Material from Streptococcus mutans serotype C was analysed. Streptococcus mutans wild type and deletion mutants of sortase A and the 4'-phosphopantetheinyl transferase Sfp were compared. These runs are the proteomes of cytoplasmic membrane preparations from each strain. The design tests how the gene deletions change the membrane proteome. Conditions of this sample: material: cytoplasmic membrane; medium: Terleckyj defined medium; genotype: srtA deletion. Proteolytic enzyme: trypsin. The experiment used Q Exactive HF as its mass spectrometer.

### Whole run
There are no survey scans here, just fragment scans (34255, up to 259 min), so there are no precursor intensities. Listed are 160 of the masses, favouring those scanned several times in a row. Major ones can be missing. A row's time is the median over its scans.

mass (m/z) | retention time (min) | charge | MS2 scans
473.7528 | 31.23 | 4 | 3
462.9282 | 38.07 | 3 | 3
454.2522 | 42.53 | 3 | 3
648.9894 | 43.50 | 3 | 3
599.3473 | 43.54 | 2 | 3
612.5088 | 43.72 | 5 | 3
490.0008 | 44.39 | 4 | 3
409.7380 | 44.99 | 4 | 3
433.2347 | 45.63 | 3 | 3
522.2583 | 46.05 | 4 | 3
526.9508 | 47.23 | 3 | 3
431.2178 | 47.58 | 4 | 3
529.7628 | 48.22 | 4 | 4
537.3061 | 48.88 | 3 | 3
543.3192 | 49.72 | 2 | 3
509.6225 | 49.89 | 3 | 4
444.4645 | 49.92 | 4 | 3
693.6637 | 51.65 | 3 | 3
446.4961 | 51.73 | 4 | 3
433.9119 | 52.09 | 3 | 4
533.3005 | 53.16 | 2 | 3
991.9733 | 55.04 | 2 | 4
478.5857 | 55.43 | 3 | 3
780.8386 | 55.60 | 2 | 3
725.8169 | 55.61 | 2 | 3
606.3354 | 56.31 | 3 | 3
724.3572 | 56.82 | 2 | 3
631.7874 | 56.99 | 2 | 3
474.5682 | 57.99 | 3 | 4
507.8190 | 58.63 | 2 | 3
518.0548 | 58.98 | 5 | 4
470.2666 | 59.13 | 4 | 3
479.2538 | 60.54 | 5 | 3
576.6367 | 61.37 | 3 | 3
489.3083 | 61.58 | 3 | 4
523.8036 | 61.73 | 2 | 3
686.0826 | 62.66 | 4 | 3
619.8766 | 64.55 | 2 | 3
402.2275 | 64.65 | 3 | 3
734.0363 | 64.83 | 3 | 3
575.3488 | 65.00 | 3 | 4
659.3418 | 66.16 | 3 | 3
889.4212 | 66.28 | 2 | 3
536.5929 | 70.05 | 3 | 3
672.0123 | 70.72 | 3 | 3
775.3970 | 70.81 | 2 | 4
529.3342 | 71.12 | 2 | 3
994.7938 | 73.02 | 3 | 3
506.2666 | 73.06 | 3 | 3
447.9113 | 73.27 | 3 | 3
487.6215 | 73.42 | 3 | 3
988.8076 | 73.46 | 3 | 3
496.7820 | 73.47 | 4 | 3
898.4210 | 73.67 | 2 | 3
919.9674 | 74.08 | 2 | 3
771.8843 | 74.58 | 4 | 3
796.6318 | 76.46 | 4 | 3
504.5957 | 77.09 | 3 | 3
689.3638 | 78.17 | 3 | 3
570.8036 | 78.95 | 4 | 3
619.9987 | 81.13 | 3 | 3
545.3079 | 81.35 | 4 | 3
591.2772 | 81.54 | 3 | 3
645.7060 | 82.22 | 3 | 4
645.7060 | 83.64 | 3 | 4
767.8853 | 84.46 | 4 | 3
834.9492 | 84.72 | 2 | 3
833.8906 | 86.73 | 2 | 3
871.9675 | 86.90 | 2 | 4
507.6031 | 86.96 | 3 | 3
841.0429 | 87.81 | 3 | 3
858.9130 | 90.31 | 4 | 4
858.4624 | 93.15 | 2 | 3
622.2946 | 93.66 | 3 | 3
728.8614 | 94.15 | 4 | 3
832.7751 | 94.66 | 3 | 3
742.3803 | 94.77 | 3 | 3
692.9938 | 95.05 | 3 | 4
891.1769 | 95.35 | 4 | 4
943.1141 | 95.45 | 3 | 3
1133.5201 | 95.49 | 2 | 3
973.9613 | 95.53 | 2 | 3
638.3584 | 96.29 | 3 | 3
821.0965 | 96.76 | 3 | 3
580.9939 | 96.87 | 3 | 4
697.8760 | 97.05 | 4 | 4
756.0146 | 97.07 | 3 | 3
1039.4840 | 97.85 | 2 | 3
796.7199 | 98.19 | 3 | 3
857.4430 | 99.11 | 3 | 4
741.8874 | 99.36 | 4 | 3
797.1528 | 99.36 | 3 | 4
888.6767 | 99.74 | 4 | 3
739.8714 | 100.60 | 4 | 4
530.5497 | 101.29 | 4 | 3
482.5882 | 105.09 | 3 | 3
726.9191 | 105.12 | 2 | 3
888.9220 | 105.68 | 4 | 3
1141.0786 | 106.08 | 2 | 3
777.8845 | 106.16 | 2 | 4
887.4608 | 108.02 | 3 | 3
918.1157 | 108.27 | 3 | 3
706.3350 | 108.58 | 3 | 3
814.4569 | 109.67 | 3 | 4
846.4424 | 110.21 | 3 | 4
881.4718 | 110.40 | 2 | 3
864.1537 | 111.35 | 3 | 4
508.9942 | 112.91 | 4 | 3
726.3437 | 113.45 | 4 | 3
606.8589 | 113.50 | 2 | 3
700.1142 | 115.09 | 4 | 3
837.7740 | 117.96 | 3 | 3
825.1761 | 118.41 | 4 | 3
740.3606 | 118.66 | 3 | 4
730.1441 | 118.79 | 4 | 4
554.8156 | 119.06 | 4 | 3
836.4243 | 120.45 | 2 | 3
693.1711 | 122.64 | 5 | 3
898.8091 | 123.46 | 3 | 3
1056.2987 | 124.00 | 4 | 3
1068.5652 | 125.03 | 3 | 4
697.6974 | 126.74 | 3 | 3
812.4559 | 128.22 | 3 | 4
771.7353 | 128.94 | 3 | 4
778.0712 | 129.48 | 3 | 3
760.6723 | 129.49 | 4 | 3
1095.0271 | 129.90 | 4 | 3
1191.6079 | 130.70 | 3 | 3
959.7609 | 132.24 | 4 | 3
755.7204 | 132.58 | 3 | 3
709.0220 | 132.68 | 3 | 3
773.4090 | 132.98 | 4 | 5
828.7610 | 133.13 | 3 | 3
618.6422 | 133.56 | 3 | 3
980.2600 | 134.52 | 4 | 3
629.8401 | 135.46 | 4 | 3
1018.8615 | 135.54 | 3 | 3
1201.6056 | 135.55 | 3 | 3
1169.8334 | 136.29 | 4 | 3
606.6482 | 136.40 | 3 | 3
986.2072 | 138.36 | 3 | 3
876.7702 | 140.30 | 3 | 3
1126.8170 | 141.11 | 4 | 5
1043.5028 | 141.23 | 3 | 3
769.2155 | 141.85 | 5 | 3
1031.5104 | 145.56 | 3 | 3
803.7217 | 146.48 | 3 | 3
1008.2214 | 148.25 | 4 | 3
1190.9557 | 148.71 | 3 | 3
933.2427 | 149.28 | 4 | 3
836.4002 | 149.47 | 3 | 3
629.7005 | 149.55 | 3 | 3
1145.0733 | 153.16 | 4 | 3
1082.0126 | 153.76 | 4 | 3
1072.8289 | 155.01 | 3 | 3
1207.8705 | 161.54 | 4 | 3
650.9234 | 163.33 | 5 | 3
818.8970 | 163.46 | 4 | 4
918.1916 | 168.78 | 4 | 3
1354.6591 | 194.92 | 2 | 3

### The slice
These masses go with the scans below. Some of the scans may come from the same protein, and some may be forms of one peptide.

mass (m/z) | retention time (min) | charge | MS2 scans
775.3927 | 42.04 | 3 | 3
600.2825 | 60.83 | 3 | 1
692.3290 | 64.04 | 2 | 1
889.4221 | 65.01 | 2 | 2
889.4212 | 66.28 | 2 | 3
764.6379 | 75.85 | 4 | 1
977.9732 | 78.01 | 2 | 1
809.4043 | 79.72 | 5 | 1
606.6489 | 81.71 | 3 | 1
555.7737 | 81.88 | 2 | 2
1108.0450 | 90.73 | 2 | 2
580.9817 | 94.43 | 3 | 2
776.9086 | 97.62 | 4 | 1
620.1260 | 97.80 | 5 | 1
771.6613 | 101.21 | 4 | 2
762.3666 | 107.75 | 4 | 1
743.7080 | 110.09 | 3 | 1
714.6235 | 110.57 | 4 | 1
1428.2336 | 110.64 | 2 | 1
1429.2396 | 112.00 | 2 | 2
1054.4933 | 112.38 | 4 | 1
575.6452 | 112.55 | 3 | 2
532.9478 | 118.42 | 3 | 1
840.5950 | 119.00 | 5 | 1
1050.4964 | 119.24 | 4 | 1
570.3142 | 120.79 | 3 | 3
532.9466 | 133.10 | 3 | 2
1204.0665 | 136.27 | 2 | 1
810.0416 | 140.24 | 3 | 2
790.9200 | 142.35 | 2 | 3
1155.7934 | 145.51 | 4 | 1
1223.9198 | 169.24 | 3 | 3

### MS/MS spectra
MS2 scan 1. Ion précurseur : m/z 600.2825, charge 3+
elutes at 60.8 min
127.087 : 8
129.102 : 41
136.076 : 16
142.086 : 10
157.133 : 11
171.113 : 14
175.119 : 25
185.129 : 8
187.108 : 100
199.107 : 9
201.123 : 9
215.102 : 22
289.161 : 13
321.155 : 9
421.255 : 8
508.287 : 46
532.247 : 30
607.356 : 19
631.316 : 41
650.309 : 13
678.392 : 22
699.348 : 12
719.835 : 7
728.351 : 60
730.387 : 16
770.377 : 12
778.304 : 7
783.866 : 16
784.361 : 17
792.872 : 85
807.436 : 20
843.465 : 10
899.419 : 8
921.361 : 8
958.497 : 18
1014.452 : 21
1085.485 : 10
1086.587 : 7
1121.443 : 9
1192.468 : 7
Likeliest peptide: unassigned

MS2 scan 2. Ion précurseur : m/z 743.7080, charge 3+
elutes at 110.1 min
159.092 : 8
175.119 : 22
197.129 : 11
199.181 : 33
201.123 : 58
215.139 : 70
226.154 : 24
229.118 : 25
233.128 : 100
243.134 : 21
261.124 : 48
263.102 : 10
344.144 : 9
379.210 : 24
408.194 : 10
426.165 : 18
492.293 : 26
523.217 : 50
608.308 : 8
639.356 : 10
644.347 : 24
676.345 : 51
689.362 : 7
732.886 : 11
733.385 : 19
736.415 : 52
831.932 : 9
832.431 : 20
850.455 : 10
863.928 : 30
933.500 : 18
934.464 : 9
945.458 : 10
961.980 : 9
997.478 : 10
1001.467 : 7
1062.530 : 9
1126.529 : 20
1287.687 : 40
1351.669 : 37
Likeliest peptide: ELPYFDLPKEM(+15.99)NPFLGFR, high, 99%
Source protein: Phosphoenolpyruvate-protein phosphotransferase (ptsI, P45595)
Assigned peaks:
y1+ 175.119
y3+ 379.210
y4+ 492.293
y5+ 639.356
y6+ 736.415
y7+ 850.455
y8+ 997.478
y9+ 1126.529
y11+ 1351.669
y11++ 676.345
y12++ 732.886
y14++ 863.928
y15++ 945.458
b2+ 243.134
y9-CH4SO+ 1062.530
y11-CH4SO+ 1287.687
y11-CH4SO++ 644.347
y14-CH4SO++ 831.932
b10-NH3++ 608.308
a2+ 215.139
internal DL-CO 201.123
internal PK 226.154
internal DL 229.118
internal PY-CO 233.128
internal PY 261.124
internal FD 263.102
internal PYF 408.194
internal YFD 426.165
internal PYFD 523.217

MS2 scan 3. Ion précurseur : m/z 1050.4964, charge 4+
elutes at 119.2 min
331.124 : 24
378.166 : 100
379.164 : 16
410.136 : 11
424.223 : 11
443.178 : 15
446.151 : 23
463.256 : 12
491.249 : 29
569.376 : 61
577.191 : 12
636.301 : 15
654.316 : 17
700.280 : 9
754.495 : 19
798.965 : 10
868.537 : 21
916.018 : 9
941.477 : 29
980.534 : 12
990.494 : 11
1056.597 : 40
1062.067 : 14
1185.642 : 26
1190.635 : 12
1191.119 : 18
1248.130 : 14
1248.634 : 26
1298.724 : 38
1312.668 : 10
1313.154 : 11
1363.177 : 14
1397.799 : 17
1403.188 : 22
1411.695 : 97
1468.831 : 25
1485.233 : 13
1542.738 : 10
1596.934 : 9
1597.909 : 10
Likeliest peptide: TEFLYMDSQDFPTEDEQYEAYKAVLEGMNGKPVVVR, high, 99%
Source protein: Phosphoenolpyruvate-protein phosphotransferase (ptsI, P45595)
Assigned peaks:
y5+ 569.376
y7+ 754.495
y8+ 868.537
y10+ 1056.597
y11+ 1185.642
y12+ 1298.724
y13+ 1397.799
y14+ 1468.831
y15+ 1596.934
y15++ 798.965
y17++ 916.018
y18++ 980.534
y19++ 1062.067
y21++ 1190.635
y22++ 1248.130
y23++ 1312.668
y24++ 1363.177
y25++ 1411.695
y25+++ 941.477
y26++ 1485.233
y26+++ 990.494
y27++ 1542.738
b3+ 378.166
b4+ 491.249
b5+ 654.316
y25-NH3++ 1403.188
b5-H2O+ 636.301
a4+ 463.256
internal DSQ 331.124
internal YMD 410.136
internal FLY 424.223
internal PTED 443.178
internal DSQD 446.151
internal PTEDEQ 700.280
y22++ 13C 1248.634

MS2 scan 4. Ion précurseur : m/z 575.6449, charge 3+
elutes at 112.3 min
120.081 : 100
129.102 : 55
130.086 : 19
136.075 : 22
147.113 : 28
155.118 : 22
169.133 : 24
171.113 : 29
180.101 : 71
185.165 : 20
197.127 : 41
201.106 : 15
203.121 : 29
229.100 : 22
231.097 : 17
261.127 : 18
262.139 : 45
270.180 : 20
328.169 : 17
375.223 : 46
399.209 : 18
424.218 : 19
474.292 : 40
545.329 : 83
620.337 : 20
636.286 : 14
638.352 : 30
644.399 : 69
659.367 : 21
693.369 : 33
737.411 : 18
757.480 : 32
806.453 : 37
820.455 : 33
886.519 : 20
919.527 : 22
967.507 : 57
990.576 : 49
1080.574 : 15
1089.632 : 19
Likeliest peptide: IM(+15.99)FPMVALLNEFRK, high, 99%
Source protein: Phosphoenolpyruvate-protein phosphotransferase (ptsI, P45595)
Assigned peaks:
y1+ 147.113
y5+ 693.369
y6+ 806.453
y7+ 919.527
y8+ 990.576
y9+ 1089.632
y9++ 545.329
y11++ 659.367
b2+ 261.127
b5+ 636.286
y1-H2O+ 129.102
y1-NH3+ 130.086
internal PMV 328.169
imm F 120.081
Likely also present: VPVPTGSVTELVAVLDK (3+), giving b2+ 197.127, y2+ 262.139, y3+ 375.223, y4+ 474.292, b7+ 638.352, y6+ 644.399, y7+ 757.480, y8+ 886.519, b10+ 967.507

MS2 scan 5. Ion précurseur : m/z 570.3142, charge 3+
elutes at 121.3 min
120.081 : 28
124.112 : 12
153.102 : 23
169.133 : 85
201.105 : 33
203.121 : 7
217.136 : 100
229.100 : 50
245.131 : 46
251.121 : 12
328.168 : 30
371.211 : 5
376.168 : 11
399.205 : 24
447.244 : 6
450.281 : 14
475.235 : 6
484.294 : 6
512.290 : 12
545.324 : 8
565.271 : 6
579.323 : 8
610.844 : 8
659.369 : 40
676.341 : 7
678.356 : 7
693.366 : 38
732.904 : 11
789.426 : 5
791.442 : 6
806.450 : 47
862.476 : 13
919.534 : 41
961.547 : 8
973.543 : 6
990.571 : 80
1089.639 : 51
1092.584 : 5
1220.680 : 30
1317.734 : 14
Compared with scan 4, this peptide measures about 15.99 Da lighter. Shared peaks include scan 4's y5+, y6+, y7+, y8+, y9+, y9++ and y11++. Moved by the same mass: scan 4's b2+ to 245.131.
Likeliest peptide: IMFPMVALLNEFRK, high, 99%
Source protein: Phosphoenolpyruvate-protein phosphotransferase (ptsI, P45595)
Assigned peaks:
y3+ 450.281
y4+ 579.323
y5+ 693.366
y6+ 806.450
y7+ 919.534
y8+ 990.571
y9+ 1089.639
y9++ 545.324
y10+ 1220.680
y10++ 610.844
y11+ 1317.734
y11++ 659.369
y12++ 732.904
b2+ 245.131
y5-NH3+ 676.341
y6-NH3+ 789.426
y8-NH3+ 973.543
a2+ 217.136
internal PM-CO 201.105
internal PM 229.100
internal PMV 328.168
internal MFP 376.168
internal PMVA 399.205
internal FPMV 475.235
internal PMVAL 512.290
imm F 120.081

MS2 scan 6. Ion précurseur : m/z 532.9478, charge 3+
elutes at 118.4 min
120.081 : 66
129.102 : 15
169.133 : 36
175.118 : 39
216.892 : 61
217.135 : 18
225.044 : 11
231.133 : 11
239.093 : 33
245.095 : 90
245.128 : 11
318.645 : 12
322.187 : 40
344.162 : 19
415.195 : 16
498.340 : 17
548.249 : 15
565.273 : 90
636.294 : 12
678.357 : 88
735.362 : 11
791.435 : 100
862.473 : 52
Against scan 4, the neutral mass is about 128.09 Da lighter. Shared peaks include that scan's b5+. Moved by the same mass: that scan's y5+ to 565.273 (y4+ here), y6+ to 678.357 (y5+ here), y7+ to 791.435 (y6+ here), y8+ to 862.473 (y7+ here).
Likeliest peptide: IMFPM(+15.99)VALLNEFR, fairly high, 85%; IM(+15.99)FPMVALLNEFR, very low, 10%
The doubt is over which residue is modified.
Source protein: Phosphoenolpyruvate-protein phosphotransferase (ptsI, P45595)
Assigned peaks (top candidate):
y1+ 175.118
y2+ 322.187
y4+ 565.273
y5+ 678.357
y6+ 791.435
y7+ 862.473
b2+ 245.128
b5+ 636.294
b6+ 735.362
y4-NH3+ 548.249
a2+ 217.135
internal PM(+15.99) 245.095
internal PM(+15.99)V 344.162
imm F 120.081

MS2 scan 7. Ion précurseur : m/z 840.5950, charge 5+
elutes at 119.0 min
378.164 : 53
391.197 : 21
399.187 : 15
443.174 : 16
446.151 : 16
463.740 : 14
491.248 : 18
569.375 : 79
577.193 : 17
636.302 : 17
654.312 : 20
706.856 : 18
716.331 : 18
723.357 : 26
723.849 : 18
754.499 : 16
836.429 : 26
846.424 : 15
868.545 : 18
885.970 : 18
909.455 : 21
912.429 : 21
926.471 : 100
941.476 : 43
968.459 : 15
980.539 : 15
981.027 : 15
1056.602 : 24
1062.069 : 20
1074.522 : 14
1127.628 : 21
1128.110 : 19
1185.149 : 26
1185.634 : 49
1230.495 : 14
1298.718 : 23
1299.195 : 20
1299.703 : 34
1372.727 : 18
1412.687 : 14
Same neutral mass as scan 3, at another charge and at about the same time. Shared peaks include that scan's y7+, y8+, y10+, y11+, y12+, y18++, y19++ and y25+++.
Likeliest peptide: TEFLYMDSQDFPTEDEQYEAYKAVLEGMNGKPVVVR, fairly high, 90%
Source protein: Phosphoenolpyruvate-protein phosphotransferase (ptsI, P45595)
Assigned peaks:
y5+ 569.375
y7+ 754.499
y8+ 868.545
y10+ 1056.602
y11+ 1185.634
y12+ 1298.718
y18++ 980.539
y19++ 1062.069
y25+++ 941.476
b3+ 378.164
b4+ 491.248
b5+ 654.312
b10+ 1230.495
b5-H2O+ 636.302
internal PTED 443.174
internal DSQD 446.151

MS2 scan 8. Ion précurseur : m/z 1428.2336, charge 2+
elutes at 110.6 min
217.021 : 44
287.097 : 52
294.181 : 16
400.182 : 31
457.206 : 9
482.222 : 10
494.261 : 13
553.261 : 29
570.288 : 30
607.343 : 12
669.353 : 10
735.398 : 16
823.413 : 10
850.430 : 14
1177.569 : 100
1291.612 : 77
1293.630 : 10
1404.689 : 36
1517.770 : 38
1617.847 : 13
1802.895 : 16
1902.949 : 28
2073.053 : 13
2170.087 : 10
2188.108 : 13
Likeliest peptide: NGDIVAVNGITGQVIINPTEDQIAEFK, fairly high, 90%
Source protein: Phosphoenolpyruvate-protein phosphotransferase (ptsI, P45595)
Assigned peaks:
y2+ 294.181
y4+ 494.261
y5+ 607.343
y6+ 735.398
y7+ 850.430
y10+ 1177.569
y11+ 1291.612
y12+ 1404.689
y13+ 1517.770
y17+ 1902.949
y19+ 2073.053
b3+ 287.097
b4+ 400.182
b6+ 570.288
b7+ 669.353
y20-NH3+ 2170.087
b5-NH3+ 482.222
b6-NH3+ 553.261

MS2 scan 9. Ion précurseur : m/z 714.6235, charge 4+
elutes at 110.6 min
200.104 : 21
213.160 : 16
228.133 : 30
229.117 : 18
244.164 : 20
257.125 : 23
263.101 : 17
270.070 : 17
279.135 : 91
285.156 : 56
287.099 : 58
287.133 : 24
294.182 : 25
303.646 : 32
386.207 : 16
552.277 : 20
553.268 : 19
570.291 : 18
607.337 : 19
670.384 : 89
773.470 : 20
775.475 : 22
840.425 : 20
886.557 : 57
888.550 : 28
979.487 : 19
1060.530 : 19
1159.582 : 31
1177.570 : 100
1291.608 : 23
Same neutral mass as scan 8, at another charge and at about the same time. Recurring here: scan 8's b3+, b6+, y2+, y5+, y10+ and y11+.
Likeliest peptide: NGDIVAVNGITGQVIINPTEDQIAEFK, fairly high, 90%
Source protein: Phosphoenolpyruvate-protein phosphotransferase (ptsI, P45595)
Assigned peaks:
y2+ 294.182
y5+ 607.337
y8+ 979.487
y10+ 1177.570
y11+ 1291.608
b3+ 287.099
b6+ 570.291
b9+ 840.425
y10-H2O+ 1159.582
b3-NH3+ 270.070
b6-H2O+ 552.277
b6-NH3+ 553.268
internal AVN 285.156
internal TGQ 287.133
internal NGIT 386.207

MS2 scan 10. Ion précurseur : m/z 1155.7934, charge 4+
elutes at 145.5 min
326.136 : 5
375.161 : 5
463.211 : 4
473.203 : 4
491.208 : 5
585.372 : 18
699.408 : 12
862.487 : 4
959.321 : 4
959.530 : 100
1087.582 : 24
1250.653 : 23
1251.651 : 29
Likeliest peptide: EVDFFSIGTNDLIQYTM(+15.99)AADRMN(+0.98)EQVSYLYQPYNPSILR as its M+1 isotope, very low, 15%; EVDFFSIGTN(+0.98)DLIQYTM(+15.99)AADRMNEQVSYLYQPYNPSILR as its M+1 isotope, very low, 15%; EVDFFSIGTNDLIQYTM(+15.99)AADRMNEQVSYLYQPYNPSILR as its M+2 isotope, very low, 10%; EVDFFSIGTNDLIQYTMAADRM(+15.99)NEQVSYLYQPYNPSILR as its M+2 isotope, very low, 5%
Source protein: Phosphoenolpyruvate-protein phosphotransferase (ptsI, P45595), if the peptide is right
Assigned peaks (top candidate):
y5+ 585.372
y6+ 699.408
y7+ 862.487
y8+ 959.530
y9+ 1087.582
y10+ 1250.653
b4+ 491.208
b3-H2O+ 326.136
b4-H2O+ 473.203
y10+ 13C 1251.651

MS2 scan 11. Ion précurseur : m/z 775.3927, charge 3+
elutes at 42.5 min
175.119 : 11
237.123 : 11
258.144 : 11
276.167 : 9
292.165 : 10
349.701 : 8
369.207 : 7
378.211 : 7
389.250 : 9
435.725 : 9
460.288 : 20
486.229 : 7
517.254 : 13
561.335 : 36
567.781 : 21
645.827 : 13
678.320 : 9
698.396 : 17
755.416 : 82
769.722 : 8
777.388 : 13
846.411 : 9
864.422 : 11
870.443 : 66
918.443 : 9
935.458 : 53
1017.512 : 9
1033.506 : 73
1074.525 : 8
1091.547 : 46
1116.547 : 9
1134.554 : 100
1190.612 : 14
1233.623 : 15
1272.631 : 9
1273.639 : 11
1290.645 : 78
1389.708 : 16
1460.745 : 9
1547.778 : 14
Likeliest peptide: AVLEGM(+15.99)NGKPVVVRTMDIGGDK plus a sodium ion in place of a proton (+21.982 Da), site not determined, low, 40%
Source protein: Phosphoenolpyruvate-protein phosphotransferase (ptsI, P45595), if the peptide is right
Assigned peaks:
y10+ 1091.547
y11+ 1190.612
b11+ 1134.554
b11++ 567.781
b12+ 1233.623
y10-NH3+ 1074.525
b11-H2O+ 1116.547
p-NH3+++ 769.722

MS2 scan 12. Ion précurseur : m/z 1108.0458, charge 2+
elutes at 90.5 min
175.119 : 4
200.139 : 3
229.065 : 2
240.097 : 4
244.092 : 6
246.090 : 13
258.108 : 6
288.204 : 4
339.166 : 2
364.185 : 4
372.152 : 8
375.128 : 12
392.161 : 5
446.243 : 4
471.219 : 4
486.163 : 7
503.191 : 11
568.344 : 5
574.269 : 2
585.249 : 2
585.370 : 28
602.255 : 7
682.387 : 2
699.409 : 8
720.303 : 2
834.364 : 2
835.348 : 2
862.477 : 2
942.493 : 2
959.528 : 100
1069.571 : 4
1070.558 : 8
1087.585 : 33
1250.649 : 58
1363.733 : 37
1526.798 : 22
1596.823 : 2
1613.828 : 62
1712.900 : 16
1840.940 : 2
Likeliest peptide: MNEQVSYLYQPYNPSILR, high, 99%
Source protein: Phosphoenolpyruvate-protein phosphotransferase (ptsI, P45595)
Assigned peaks:
y1+ 175.119
y2+ 288.204
y5+ 585.370
y6+ 699.409
y7+ 862.477
y8+ 959.528
y9+ 1087.585
y10+ 1250.649
y11+ 1363.733
y12+ 1526.798
y13+ 1613.828
y14+ 1712.900
y15+ 1840.940
b2+ 246.090
b3+ 375.128
b4+ 503.191
b5+ 602.255
y5-NH3+ 568.344
y6-NH3+ 682.387
y9-H2O+ 1069.571
y9-NH3+ 1070.558
b2-NH3+ 229.065
b4-NH3+ 486.163
internal EQ-H2O 240.097
internal NE 244.092
internal EQ 258.108
internal SYL 364.185
internal NEQ 372.152
internal NEQV 471.219

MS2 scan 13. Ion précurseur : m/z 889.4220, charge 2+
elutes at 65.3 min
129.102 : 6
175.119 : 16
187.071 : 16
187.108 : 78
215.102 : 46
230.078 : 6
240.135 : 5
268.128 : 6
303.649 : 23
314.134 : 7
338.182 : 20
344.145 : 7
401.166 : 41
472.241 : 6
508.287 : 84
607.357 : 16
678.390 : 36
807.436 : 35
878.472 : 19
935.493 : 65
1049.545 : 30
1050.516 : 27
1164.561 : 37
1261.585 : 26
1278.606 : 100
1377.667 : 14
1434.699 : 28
Likeliest peptide: DVEGVNNN(+0.98)GAEAVGLYR, fairly high, 90%; DVEGVNN(+0.98)NGAEAVGLYR, very low, 5%
The doubt is over which residue is modified.
Source protein: Phosphoenolpyruvate-protein phosphotransferase (ptsI, P45595)
Assigned peaks (top candidate):
y1+ 175.119
y2+ 338.182
y4+ 508.287
y5+ 607.357
y6+ 678.390
y7+ 807.436
y8+ 878.472
y9+ 935.493
y10+ 1050.516
y11+ 1164.561
y12+ 1278.606
y13+ 1377.667
y14+ 1434.699
b2+ 215.102
b3+ 344.145
b4+ 401.166
y12-NH3+ 1261.585
a2+ 187.108
internal EG 187.071
internal NN(+0.98) 230.078

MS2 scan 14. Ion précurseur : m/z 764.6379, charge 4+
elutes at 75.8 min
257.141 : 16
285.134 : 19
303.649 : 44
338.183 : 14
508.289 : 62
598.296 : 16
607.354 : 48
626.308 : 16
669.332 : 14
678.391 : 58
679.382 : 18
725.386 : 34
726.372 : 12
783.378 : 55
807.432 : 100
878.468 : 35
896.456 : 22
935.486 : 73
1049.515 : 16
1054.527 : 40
Against scan 13, this peptide measures about 1277.69 Da heavier. Shared peaks include that scan's y2+, y4+, y5+, y6+, y7+, y8+ and y9+.
Likeliest peptide: HFELAANIGTPKDVEGVNNNGAEAVGLYR, fairly high, 90%
Source protein: Phosphoenolpyruvate-protein phosphotransferase (ptsI, P45595)
Assigned peaks:
y2+ 338.183
y4+ 508.289
y5+ 607.354
y6+ 678.391
y7+ 807.432
y8+ 878.468
y9+ 935.486
b2+ 285.134
b5+ 598.296
b6+ 669.332
b7+ 783.378
b8+ 896.456
b10+ 1054.527
a2+ 257.141
internal PKDVEG 626.308

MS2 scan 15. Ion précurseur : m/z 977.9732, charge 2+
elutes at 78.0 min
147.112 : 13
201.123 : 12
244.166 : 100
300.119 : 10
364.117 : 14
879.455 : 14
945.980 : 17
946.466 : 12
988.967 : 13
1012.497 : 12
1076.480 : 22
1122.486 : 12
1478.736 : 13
Likeliest peptide: TM(+15.99)DIGGDKELPYFDLPK, fairly high, 90%
Source protein: Phosphoenolpyruvate-protein phosphotransferase (ptsI, P45595)
Assigned peaks:
y1+ 147.112
y2+ 244.166
y7+ 879.455
y13+ 1478.736
b3+ 364.117
b10+ 1076.480
b3-CH4SO+ 300.119

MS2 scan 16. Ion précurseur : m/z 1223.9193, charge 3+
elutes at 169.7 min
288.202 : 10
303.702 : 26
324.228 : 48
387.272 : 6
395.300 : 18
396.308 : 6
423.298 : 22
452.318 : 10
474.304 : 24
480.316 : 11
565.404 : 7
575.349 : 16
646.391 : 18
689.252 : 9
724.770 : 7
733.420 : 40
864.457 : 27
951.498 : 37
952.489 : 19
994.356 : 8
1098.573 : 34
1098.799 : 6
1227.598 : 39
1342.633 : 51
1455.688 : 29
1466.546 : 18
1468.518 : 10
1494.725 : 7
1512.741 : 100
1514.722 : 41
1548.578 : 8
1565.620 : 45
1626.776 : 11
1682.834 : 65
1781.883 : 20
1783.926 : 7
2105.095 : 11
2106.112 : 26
Likeliest peptide: WAGMC(+57.02)GEMAGDQTAVPLLVGIGLDEFSMSATSVLR, high, 99%
Source protein: Phosphoenolpyruvate-protein phosphotransferase (ptsI, P45595)
Assigned peaks:
y2+ 288.202
y3+ 387.272
y4+ 474.304
y5+ 575.349
y6+ 646.391
y7+ 733.420
y8+ 864.457
y9+ 951.498
y10+ 1098.573
y11+ 1227.598
y12+ 1342.633
y13+ 1455.688
y14+ 1512.741
y16+ 1682.834
y17+ 1781.883
y20+ 2105.095
b9+ 994.356
b14+ 1466.546
b15+ 1565.620
y14-H2O+ 1494.725
b15-NH3+ 1548.578
internal PLL 324.228
internal VPLL 423.298
internal PLLVG 480.316
y20+ 13C 2106.112

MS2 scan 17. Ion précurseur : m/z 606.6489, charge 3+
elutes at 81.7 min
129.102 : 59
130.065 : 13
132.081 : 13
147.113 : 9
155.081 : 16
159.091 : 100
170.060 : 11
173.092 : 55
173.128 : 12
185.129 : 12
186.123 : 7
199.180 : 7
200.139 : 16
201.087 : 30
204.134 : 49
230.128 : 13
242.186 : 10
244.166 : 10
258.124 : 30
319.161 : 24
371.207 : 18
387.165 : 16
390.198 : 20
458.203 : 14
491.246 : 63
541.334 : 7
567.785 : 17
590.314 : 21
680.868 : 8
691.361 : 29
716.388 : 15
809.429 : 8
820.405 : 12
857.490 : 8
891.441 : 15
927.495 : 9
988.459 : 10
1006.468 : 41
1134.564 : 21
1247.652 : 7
Likeliest peptide: AEWALLKDAETVTADGK, high, 99%
Source protein: Phosphoenolpyruvate-protein phosphotransferase (ptsI, P45595)
Assigned peaks:
y1+ 147.113
y2+ 204.134
y3+ 319.161
y4+ 390.198
y5+ 491.246
y6+ 590.314
y7+ 691.361
y8+ 820.405
y9+ 891.441
y10+ 1006.468
y11+ 1134.564
y11++ 567.785
y12+ 1247.652
y13++ 680.868
y14++ 716.388
y15++ 809.429
b2+ 201.087
b3+ 387.165
b4+ 458.203
b8+ 927.495
y1-H2O+ 129.102
y2-H2O+ 186.123
y10-H2O+ 988.459
a2+ 173.092
internal AL 185.129
internal WA-CO 230.128
internal LK 242.186
internal WA 258.124
internal WAL 371.207
imm W 159.091

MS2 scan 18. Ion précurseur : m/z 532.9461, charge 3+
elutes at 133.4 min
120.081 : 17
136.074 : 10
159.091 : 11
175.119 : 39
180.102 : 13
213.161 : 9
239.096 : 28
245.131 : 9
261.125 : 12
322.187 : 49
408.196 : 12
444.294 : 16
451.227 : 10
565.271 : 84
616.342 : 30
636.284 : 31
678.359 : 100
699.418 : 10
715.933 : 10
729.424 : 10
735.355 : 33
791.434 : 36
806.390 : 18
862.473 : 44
The same precursor as scan 6, but 15 min later. A modification may sit on another residue here, which would move the fragments between the two sites. The peaks in common include that scan's b5+, b6+, y1+, y2+, y4+, y5+, y6+ and y7+.
Likeliest peptide: IM(+15.99)FPMVALLNEFR, medium, 80%; IMFPM(+15.99)VALLNEFR, very low, 20%
The doubt is over which residue is modified.
Source protein: Phosphoenolpyruvate-protein phosphotransferase (ptsI, P45595)
Assigned peaks (top candidate):
y1+ 175.119
y2+ 322.187
y3+ 451.227
y4+ 565.271
y5+ 678.359
y6+ 791.434
y7+ 862.473
b2+ 261.125
b3+ 408.196
b5+ 636.284
b6+ 735.355
b7+ 806.390
imm F 120.081

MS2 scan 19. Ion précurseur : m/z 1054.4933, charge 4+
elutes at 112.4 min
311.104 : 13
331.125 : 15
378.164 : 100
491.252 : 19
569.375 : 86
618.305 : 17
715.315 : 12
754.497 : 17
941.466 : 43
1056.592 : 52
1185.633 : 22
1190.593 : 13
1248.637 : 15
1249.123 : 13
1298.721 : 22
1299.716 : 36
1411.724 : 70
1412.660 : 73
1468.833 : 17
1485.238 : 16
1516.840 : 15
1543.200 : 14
Relative to scan 3, the neutral mass is about 15.99 Da heavier. The peaks in common include scan 3's y7+, y10+, y11+, y12+, y14+, y25++, y25+++ and y26++.
Likeliest peptide: TEFLYM(+15.99)DSQDFPTEDEQYEAYKAVLEGMNGKPVVVR, fairly high, 90%
Source protein: Phosphoenolpyruvate-protein phosphotransferase (ptsI, P45595)
Assigned peaks:
y5+ 569.375
y7+ 754.497
y10+ 1056.592
y11+ 1185.633
y12+ 1298.721
y14+ 1468.833
y25++ 1411.724
y25+++ 941.466
y26++ 1485.238
b3+ 378.164
b4+ 491.252
internal YM(+15.99) 311.104
internal DSQ 331.125

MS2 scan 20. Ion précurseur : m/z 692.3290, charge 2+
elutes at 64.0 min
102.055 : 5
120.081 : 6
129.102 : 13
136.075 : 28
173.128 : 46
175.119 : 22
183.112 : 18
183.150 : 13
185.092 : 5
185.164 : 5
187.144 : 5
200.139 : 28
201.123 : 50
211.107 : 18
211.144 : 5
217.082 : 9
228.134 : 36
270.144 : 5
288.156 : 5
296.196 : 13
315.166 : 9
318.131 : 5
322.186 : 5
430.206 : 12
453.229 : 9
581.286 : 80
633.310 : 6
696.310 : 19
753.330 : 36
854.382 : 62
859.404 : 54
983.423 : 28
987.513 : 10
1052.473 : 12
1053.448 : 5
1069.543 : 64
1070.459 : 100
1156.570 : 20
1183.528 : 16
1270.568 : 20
Likeliest peptide: ISISETGN(+0.98)QMFR, fairly high, 95%
Source protein: Phosphoenolpyruvate-protein phosphotransferase (ptsI, P45595)
Assigned peaks:
y1+ 175.119
y2+ 322.186
y3+ 453.229
y4+ 581.286
y5+ 696.310
y6+ 753.330
y7+ 854.382
y8+ 983.423
y9+ 1070.459
y10+ 1183.528
y11+ 1270.568
b2+ 201.123
b2-H2O+ 183.112
b3-H2O+ 296.196
a2+ 173.128
internal SE 217.082
internal SIS-H2O 270.144
internal SIS 288.156
internal SET 318.131
imm E 102.055
imm F 120.081

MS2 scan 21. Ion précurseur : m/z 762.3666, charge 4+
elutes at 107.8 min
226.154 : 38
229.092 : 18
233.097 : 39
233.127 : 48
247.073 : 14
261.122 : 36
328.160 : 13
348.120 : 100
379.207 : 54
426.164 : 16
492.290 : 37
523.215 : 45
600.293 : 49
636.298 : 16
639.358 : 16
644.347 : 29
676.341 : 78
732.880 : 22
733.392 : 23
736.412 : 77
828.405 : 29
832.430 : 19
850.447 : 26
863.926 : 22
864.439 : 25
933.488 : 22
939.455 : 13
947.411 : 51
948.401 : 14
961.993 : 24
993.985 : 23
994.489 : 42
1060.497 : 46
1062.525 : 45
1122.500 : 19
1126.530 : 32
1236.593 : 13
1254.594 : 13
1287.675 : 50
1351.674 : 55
Against scan 2, this peptide measures about 817.34 Da heavier. Shared peaks include that scan's y5+, y6+, y7+, y9+, y11+, y11++, y12++ and y14++.
Likeliest peptide: TMDIGGDKELPYFDLPKEM(+15.99)NPFLGFR, fairly high, 90%
Source protein: Phosphoenolpyruvate-protein phosphotransferase (ptsI, P45595)
Assigned peaks:
y3+ 379.207
y4+ 492.290
y5+ 639.358
y6+ 736.412
y7+ 850.447
y9+ 1126.530
y11+ 1351.674
y11++ 676.341
y12++ 732.880
y14++ 863.926
y16++ 993.985
y20++ 1236.593
b2+ 233.097
b3+ 348.120
b9+ 947.411
b10+ 1060.497
y8-CH4SO+ 933.488
y9-CH4SO+ 1062.525
y11-CH4SO+ 1287.675
y16-CH4SO++ 961.993
internal PK 226.154
internal PY-CO 233.127
internal MD 247.073
internal PY 261.122
internal YFD 426.164
internal PYFD 523.215
internal PYFDL 636.298
y16++ 13C 994.489

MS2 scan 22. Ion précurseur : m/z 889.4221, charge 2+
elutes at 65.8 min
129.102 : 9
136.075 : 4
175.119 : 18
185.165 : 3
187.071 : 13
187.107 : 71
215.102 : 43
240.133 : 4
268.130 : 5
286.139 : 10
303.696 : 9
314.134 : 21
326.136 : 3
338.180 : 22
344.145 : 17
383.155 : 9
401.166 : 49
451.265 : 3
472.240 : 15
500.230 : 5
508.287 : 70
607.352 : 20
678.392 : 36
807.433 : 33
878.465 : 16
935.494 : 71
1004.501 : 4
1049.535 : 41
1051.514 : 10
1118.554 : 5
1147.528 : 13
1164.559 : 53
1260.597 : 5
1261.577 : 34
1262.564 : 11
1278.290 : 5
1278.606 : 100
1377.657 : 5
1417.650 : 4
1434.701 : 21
Same precursor as scan 13. A modification may sit on another residue here, which would move the fragments between the two sites. The peaks in common include that scan's y6+, y7+, y8+, y9+, y11+, y12+, y13+ and y14+.
Likeliest peptide: DVEGVNN(+0.98)NGAEAVGLYR, fairly high, 95%
Source protein: Phosphoenolpyruvate-protein phosphotransferase (ptsI, P45595)
Assigned peaks:
y1+ 175.119
y2+ 338.180
y3+ 451.265
y4+ 508.287
y5+ 607.352
y6+ 678.392
y7+ 807.433
y8+ 878.465
y9+ 935.494
y10+ 1049.535
y11+ 1164.559
y12+ 1278.606
y13+ 1377.657
y14+ 1434.701
b2+ 215.102
b3+ 344.145
b4+ 401.166
b5+ 500.230
y11-NH3+ 1147.528
y12-H2O+ 1260.597
y12-NH3+ 1261.577
b3-H2O+ 326.136
b4-H2O+ 383.155
a2+ 187.107
a5+ 472.240
internal EG 187.071
internal VEG-H2O 268.130
internal VEG 286.139
imm Y 136.075

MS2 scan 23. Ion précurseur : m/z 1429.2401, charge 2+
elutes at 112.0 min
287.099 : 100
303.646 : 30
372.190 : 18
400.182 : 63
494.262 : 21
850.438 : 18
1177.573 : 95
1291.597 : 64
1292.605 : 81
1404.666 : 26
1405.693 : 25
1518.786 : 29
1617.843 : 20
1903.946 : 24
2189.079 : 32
Likeliest peptide: NGDIVAVNGITGQVIIN(+0.98)PTEDQIAEFK as its M+1 isotope, fairly high, 90%
Source protein: Phosphoenolpyruvate-protein phosphotransferase (ptsI, P45595)
Assigned peaks:
y4+ 494.262
y7+ 850.438
y10+ 1177.573
y11+ 1292.605
y12+ 1405.693
y13+ 1518.786
y14+ 1617.843
y17+ 1903.946
b3+ 287.099
b4+ 400.182
a4+ 372.190

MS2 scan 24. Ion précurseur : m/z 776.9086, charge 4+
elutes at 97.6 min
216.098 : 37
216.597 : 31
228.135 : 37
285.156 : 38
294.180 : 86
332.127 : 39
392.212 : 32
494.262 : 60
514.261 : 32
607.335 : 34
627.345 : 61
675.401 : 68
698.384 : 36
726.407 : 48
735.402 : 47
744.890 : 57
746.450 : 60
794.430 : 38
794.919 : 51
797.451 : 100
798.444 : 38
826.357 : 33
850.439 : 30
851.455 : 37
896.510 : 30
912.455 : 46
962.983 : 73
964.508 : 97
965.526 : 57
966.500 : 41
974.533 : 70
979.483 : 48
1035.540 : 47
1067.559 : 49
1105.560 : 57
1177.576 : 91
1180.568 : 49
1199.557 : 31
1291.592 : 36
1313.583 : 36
Likeliest peptide: not identified

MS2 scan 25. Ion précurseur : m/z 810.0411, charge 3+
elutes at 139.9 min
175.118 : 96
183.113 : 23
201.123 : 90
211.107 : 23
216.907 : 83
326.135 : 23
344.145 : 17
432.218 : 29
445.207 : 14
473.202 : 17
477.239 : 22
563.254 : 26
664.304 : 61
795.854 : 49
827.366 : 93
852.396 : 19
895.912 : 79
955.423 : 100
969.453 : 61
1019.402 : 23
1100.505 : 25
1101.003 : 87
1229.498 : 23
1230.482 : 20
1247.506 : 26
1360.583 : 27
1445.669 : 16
Likeliest peptide: EVDFFSIGTNDLIQYTMAADR plus a sodium ion in place of a proton (+21.982 Da), site not determined, fairly high, 90%
Source protein: Phosphoenolpyruvate-protein phosphotransferase (ptsI, P45595)
Assigned peaks:
y1+ 175.118
y4+ 432.218
y5+ 563.254
y6+ 664.304
y7+ 827.366
y8+ 955.423
y14++ 795.854
y15++ 852.396
y16++ 895.912
y17++ 969.453
y19++ 1100.505
b3+ 344.145
b11+ 1247.506
b12+ 1360.583
b2-H2O+ 211.107
b3-H2O+ 326.135
b4-H2O+ 473.202
b11-H2O+ 1229.498
b11-NH3+ 1230.482
a2+ 201.123

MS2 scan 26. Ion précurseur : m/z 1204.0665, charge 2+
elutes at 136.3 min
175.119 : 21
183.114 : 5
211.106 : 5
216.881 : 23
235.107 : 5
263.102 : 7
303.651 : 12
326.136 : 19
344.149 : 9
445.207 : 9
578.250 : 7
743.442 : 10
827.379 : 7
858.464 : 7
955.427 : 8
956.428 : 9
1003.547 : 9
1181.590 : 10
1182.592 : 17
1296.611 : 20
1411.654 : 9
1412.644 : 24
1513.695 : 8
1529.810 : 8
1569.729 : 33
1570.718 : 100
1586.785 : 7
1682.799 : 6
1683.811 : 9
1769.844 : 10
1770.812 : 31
Against scan 25, this peptide measures about 20.98 Da lighter. The peaks in common include that scan's b3+, y1+, y7+ and y8+.
Likeliest peptide: EVDFFSIGTN(+0.98)DLIQYTMAADR, fairly high, 90%; EVDFFSIGTNDLIQ(+0.98)YTMAADR, very low, 5%
The doubt is over which residue is modified.
Source protein: Phosphoenolpyruvate-protein phosphotransferase (ptsI, P45595)
Assigned peaks (top candidate):
y1+ 175.119
y7+ 827.379
y8+ 955.427
y10+ 1181.590
y11+ 1296.611
y12+ 1411.654
y14+ 1569.729
y15+ 1682.799
y16+ 1769.844
b3+ 344.149
b2-H2O+ 211.106
b3-H2O+ 326.136
y8+ 13C 956.428
y15+ 13C 1683.811

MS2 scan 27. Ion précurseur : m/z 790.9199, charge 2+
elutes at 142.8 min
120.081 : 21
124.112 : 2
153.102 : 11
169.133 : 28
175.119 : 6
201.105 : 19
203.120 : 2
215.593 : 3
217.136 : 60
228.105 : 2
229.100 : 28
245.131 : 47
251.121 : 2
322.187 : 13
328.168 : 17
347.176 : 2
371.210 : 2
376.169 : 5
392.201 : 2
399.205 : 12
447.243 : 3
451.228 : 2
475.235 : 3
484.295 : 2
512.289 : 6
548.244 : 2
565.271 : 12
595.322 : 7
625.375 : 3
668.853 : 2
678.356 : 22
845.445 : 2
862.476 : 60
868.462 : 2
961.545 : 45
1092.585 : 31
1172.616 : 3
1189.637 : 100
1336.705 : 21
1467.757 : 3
Relative to scan 6, this peptide measures about 16.00 Da lighter. Shared peaks include scan 6's b2+, y1+, y2+, y4+, y5+ and y7+.
Likeliest peptide: IMFPMVALLNEFR, high, 99%
Source protein: Phosphoenolpyruvate-protein phosphotransferase (ptsI, P45595)
Assigned peaks:
y1+ 175.119
y2+ 322.187
y3+ 451.228
y4+ 565.271
y5+ 678.356
y7+ 862.476
y8+ 961.545
y9+ 1092.585
y10+ 1189.637
y10++ 595.322
y11+ 1336.705
y11++ 668.853
y12+ 1467.757
b2+ 245.131
b3+ 392.201
y4-NH3+ 548.244
y7-NH3+ 845.445
y10-NH3+ 1172.616
a2+ 217.136
internal PM-CO 201.105
internal PM 229.100
internal PMV 328.168
internal MFP 376.169
internal PMVA 399.205
internal FPMV 475.235
internal PMVAL 512.289
internal PMVALL 625.375
imm F 120.081

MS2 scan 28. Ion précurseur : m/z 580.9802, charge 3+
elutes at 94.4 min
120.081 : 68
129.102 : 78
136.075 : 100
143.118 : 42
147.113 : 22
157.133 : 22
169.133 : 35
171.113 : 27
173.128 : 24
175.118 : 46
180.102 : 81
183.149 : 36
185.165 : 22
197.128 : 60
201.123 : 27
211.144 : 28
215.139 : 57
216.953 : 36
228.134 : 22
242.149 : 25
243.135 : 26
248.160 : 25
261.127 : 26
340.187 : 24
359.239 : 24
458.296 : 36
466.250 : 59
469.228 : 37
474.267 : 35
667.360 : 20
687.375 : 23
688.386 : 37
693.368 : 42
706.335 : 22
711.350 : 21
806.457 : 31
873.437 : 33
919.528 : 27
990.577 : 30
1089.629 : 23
Compared with scan 4, this peptide measures about 16.01 Da heavier. The peaks in common include that scan's b2+, y1+, y5+, y6+, y7+, y8+ and y9+. Shifted by that mass, divided by the ion's charge: that scan's y11++ to 667.360.
Likeliest peptide: IM(+15.99)FPM(+15.99)VALLNEFRK, high, 99%
Source protein: Phosphoenolpyruvate-protein phosphotransferase (ptsI, P45595)
Assigned peaks:
y1+ 147.113
y5+ 693.368
y6+ 806.457
y7+ 919.528
y8+ 990.577
y9+ 1089.629
y11++ 667.360
b2+ 261.127
y1-H2O+ 129.102
b2-CH4SO+ 197.128
imm F 120.081

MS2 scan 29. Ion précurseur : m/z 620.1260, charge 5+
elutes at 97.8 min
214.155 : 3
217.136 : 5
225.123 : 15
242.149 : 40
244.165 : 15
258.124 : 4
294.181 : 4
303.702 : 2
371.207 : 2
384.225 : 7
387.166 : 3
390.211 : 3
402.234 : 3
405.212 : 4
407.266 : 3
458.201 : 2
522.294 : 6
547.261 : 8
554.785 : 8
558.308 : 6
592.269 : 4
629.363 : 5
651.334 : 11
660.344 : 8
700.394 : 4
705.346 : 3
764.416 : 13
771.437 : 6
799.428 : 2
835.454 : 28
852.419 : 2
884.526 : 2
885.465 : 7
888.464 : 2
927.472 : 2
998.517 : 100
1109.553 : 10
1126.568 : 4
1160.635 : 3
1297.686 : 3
Likeliest peptide: AEWALLKDAETVTADGKHFELAANIGTPK, fairly high, 90%
Source protein: Phosphoenolpyruvate-protein phosphotransferase (ptsI, P45595)
Assigned peaks:
y2+ 244.165
y4+ 402.234
y6+ 629.363
y7+ 700.394
y8+ 771.437
y9+ 884.526
y11+ 1160.635
y12+ 1297.686
y15++ 799.428
y17++ 885.465
b3+ 387.166
b4+ 458.201
b9+ 998.517
y4-H2O+ 384.225
b10-H2O+ 1109.553
internal WA 258.124
internal WAL 371.207

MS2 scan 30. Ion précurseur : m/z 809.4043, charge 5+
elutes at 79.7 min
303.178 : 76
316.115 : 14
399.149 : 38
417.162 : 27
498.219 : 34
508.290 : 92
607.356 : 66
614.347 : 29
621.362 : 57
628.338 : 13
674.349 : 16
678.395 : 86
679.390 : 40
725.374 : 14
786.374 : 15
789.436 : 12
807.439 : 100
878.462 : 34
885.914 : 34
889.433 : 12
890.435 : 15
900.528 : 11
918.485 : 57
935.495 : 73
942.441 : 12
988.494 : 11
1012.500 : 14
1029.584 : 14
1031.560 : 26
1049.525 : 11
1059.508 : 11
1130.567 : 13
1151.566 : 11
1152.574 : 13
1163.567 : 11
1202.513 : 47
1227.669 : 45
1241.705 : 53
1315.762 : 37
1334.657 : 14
Relative to scan 14, the neutral mass is about 987.46 Da heavier. Recurring here: that scan's y4+, y5+, y6+, y7+, y8+ and y9+.
Likeliest peptide: DAETVTADGKHFELAANIGTPKDVEGVNNNGAEAVGLYR, fairly high, 90%
Source protein: Phosphoenolpyruvate-protein phosphotransferase (ptsI, P45595)
Assigned peaks:
y4+ 508.290
y5+ 607.356
y6+ 678.395
y7+ 807.439
y8+ 878.462
y9+ 935.495
y10+ 1049.525
y11+ 1163.567
b3+ 316.115
b4+ 417.162
b17++ 885.914
y7-H2O+ 789.436
b4-H2O+ 399.149
b5-H2O+ 498.219
b20-H2O++ 1012.500

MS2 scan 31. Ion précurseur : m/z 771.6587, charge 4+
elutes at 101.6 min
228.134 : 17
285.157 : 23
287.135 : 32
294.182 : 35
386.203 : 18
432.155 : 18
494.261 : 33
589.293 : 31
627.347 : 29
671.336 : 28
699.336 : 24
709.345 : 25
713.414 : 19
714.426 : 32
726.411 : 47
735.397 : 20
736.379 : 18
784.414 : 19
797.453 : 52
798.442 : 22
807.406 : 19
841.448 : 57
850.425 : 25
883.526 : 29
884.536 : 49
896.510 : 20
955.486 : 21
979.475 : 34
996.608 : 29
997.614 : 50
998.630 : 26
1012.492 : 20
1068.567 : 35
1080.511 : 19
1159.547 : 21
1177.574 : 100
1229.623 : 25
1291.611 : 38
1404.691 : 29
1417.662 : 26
Relative to scan 9, this peptide measures about 228.14 Da heavier. Shared peaks include that scan's y2+, y8+, y10+ and y11+. Moved by the same mass: scan 9's b9+ to 1068.567 (b11+ here).
Likeliest peptide: VKNGDIVAVN(+0.98)GITGQVIINPTEDQIAEFK, fairly high, 95%
Source protein: Phosphoenolpyruvate-protein phosphotransferase (ptsI, P45595)
Assigned peaks:
y2+ 294.182
y4+ 494.261
y6+ 735.397
y7+ 850.425
y8+ 979.475
y9+ 1080.511
y10+ 1177.574
y10++ 589.293
y11+ 1291.611
y12+ 1404.691
b6+ 627.347
b7+ 726.411
b8+ 797.453
b9+ 896.510
b11+ 1068.567
y10-H2O+ 1159.547
internal QV 228.134
internal GQV 285.157
internal TGQ 287.135
internal TGQV 386.203

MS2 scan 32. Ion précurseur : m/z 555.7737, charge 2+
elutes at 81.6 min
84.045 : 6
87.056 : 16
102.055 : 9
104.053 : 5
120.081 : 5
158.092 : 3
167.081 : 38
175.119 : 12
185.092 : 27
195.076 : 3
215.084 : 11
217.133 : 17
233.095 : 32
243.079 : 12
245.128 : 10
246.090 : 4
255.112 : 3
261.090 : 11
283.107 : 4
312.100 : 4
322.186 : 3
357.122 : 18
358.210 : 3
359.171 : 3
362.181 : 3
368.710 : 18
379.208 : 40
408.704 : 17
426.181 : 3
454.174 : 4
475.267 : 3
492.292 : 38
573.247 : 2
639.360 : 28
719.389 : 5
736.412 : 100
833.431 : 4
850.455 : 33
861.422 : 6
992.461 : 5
Against scan 2, the neutral mass is about 1118.57 Da lighter. Recurring here: scan 2's y1+, y3+, y4+, y5+, y6+ and y7+.
Likeliest peptide: EMNPFLGFR, high, 99%
Source protein: Phosphoenolpyruvate-protein phosphotransferase (ptsI, P45595)
Assigned peaks:
y1+ 175.119
y2+ 322.186
y3+ 379.208
y4+ 492.292
y5+ 639.360
y6+ 736.412
y6++ 368.710
y7+ 850.455
b2+ 261.090
y1-NH3+ 158.092
y3-NH3+ 362.181
y4-NH3+ 475.267
y6-NH3+ 719.389
y7-NH3+ 833.431
b2-H2O+ 243.079
b3-H2O+ 357.122
b4-H2O+ 454.174
a1+ 102.055
a2+ 233.095
internal PF-CO 217.133
internal PF 245.128
internal MN 246.090
internal PFL 358.210
internal NPF 359.171
imm E-H2O 84.045
imm N 87.056
imm M 104.053
imm F 120.081

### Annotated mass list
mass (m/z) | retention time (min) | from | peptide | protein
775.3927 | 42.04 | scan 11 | AVLEGM(+15.99)NGKPVVVRTMDIGGDK and a sodium ion in place of a proton (+21.982 Da), position not fixed by the fragments (only a guess) | ptsI, if the peptide is right
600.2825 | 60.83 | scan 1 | unknown | -
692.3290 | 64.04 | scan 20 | ISISETGN(+0.98)QMFR | ptsI
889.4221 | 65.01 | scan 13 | DVEGVNNN(+0.98)GAEAVGLYR (site uncertain) | ptsI
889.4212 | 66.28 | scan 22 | DVEGVNN(+0.98)NGAEAVGLYR | ptsI
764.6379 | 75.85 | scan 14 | HFELAANIGTPKDVEGVNNNGAEAVGLYR | ptsI
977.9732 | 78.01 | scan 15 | TM(+15.99)DIGGDKELPYFDLPK | ptsI
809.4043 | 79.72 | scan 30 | DAETVTADGKHFELAANIGTPKDVEGVNNNGAEAVGLYR | ptsI
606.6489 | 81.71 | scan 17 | AEWALLKDAETVTADGK | ptsI
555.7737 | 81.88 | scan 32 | EMNPFLGFR | ptsI
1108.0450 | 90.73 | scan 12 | MNEQVSYLYQPYNPSILR | ptsI
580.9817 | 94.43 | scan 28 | IM(+15.99)FPM(+15.99)VALLNEFRK | ptsI
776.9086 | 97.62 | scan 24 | unknown | -
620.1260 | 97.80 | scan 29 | AEWALLKDAETVTADGKHFELAANIGTPK | ptsI
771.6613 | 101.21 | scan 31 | VKNGDIVAVN(+0.98)GITGQVIINPTEDQIAEFK | ptsI
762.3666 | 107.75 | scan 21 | TMDIGGDKELPYFDLPKEM(+15.99)NPFLGFR | ptsI
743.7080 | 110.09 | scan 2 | ELPYFDLPKEM(+15.99)NPFLGFR | ptsI
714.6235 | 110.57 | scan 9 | NGDIVAVNGITGQVIINPTEDQIAEFK | ptsI
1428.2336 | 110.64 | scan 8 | NGDIVAVNGITGQVIINPTEDQIAEFK | ptsI
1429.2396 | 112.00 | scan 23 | NGDIVAVNGITGQVIIN(+0.98)PTEDQIAEFK as its M+1 isotope | ptsI
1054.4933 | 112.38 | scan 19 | TEFLYM(+15.99)DSQDFPTEDEQYEAYKAVLEGMNGKPVVVR | ptsI
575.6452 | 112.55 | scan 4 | IM(+15.99)FPMVALLNEFRK | ptsI
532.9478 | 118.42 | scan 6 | IMFPM(+15.99)VALLNEFR (site uncertain) | ptsI
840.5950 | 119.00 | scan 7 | TEFLYMDSQDFPTEDEQYEAYKAVLEGMNGKPVVVR | ptsI
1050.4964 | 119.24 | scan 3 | TEFLYMDSQDFPTEDEQYEAYKAVLEGMNGKPVVVR | ptsI
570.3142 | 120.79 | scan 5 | IMFPMVALLNEFRK | ptsI
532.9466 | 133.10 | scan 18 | IM(+15.99)FPMVALLNEFR (site uncertain) | ptsI
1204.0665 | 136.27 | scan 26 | EVDFFSIGTN(+0.98)DLIQYTMAADR (site uncertain) | ptsI
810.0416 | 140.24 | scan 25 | EVDFFSIGTNDLIQYTMAADR + a sodium ion in place of a proton (+21.982 Da) (site open) | ptsI
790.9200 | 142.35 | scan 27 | IMFPMVALLNEFR | ptsI
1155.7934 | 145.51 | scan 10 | EVDFFSIGTNDLIQYTM(+15.99)AADRMN(+0.98)EQVSYLYQPYNPSILR as its M+1 isotope (only a guess) | ptsI, if the peptide is right
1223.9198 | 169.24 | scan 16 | WAGMC(+57.02)GEMAGDQTAVPLLVGIGLDEFSMSATSVLR | ptsI

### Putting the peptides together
- Scans 2, 3, 4, 5, 6, 7, 8, 9, 12, 13, 14, 15, 16, 17, 18, 19, 20, 21, 22, 23, 25, 26, 27, 28, 29, 30, 31 and 32: 18 peptides of Phosphoenolpyruvate-protein phosphotransferase (ptsI, P45595). These scans cover residues 214-242, 253-360, 364-375, 392-405, 449-487 and 502-536 of its 577 residues. Scans 10 and 11 may belong here too.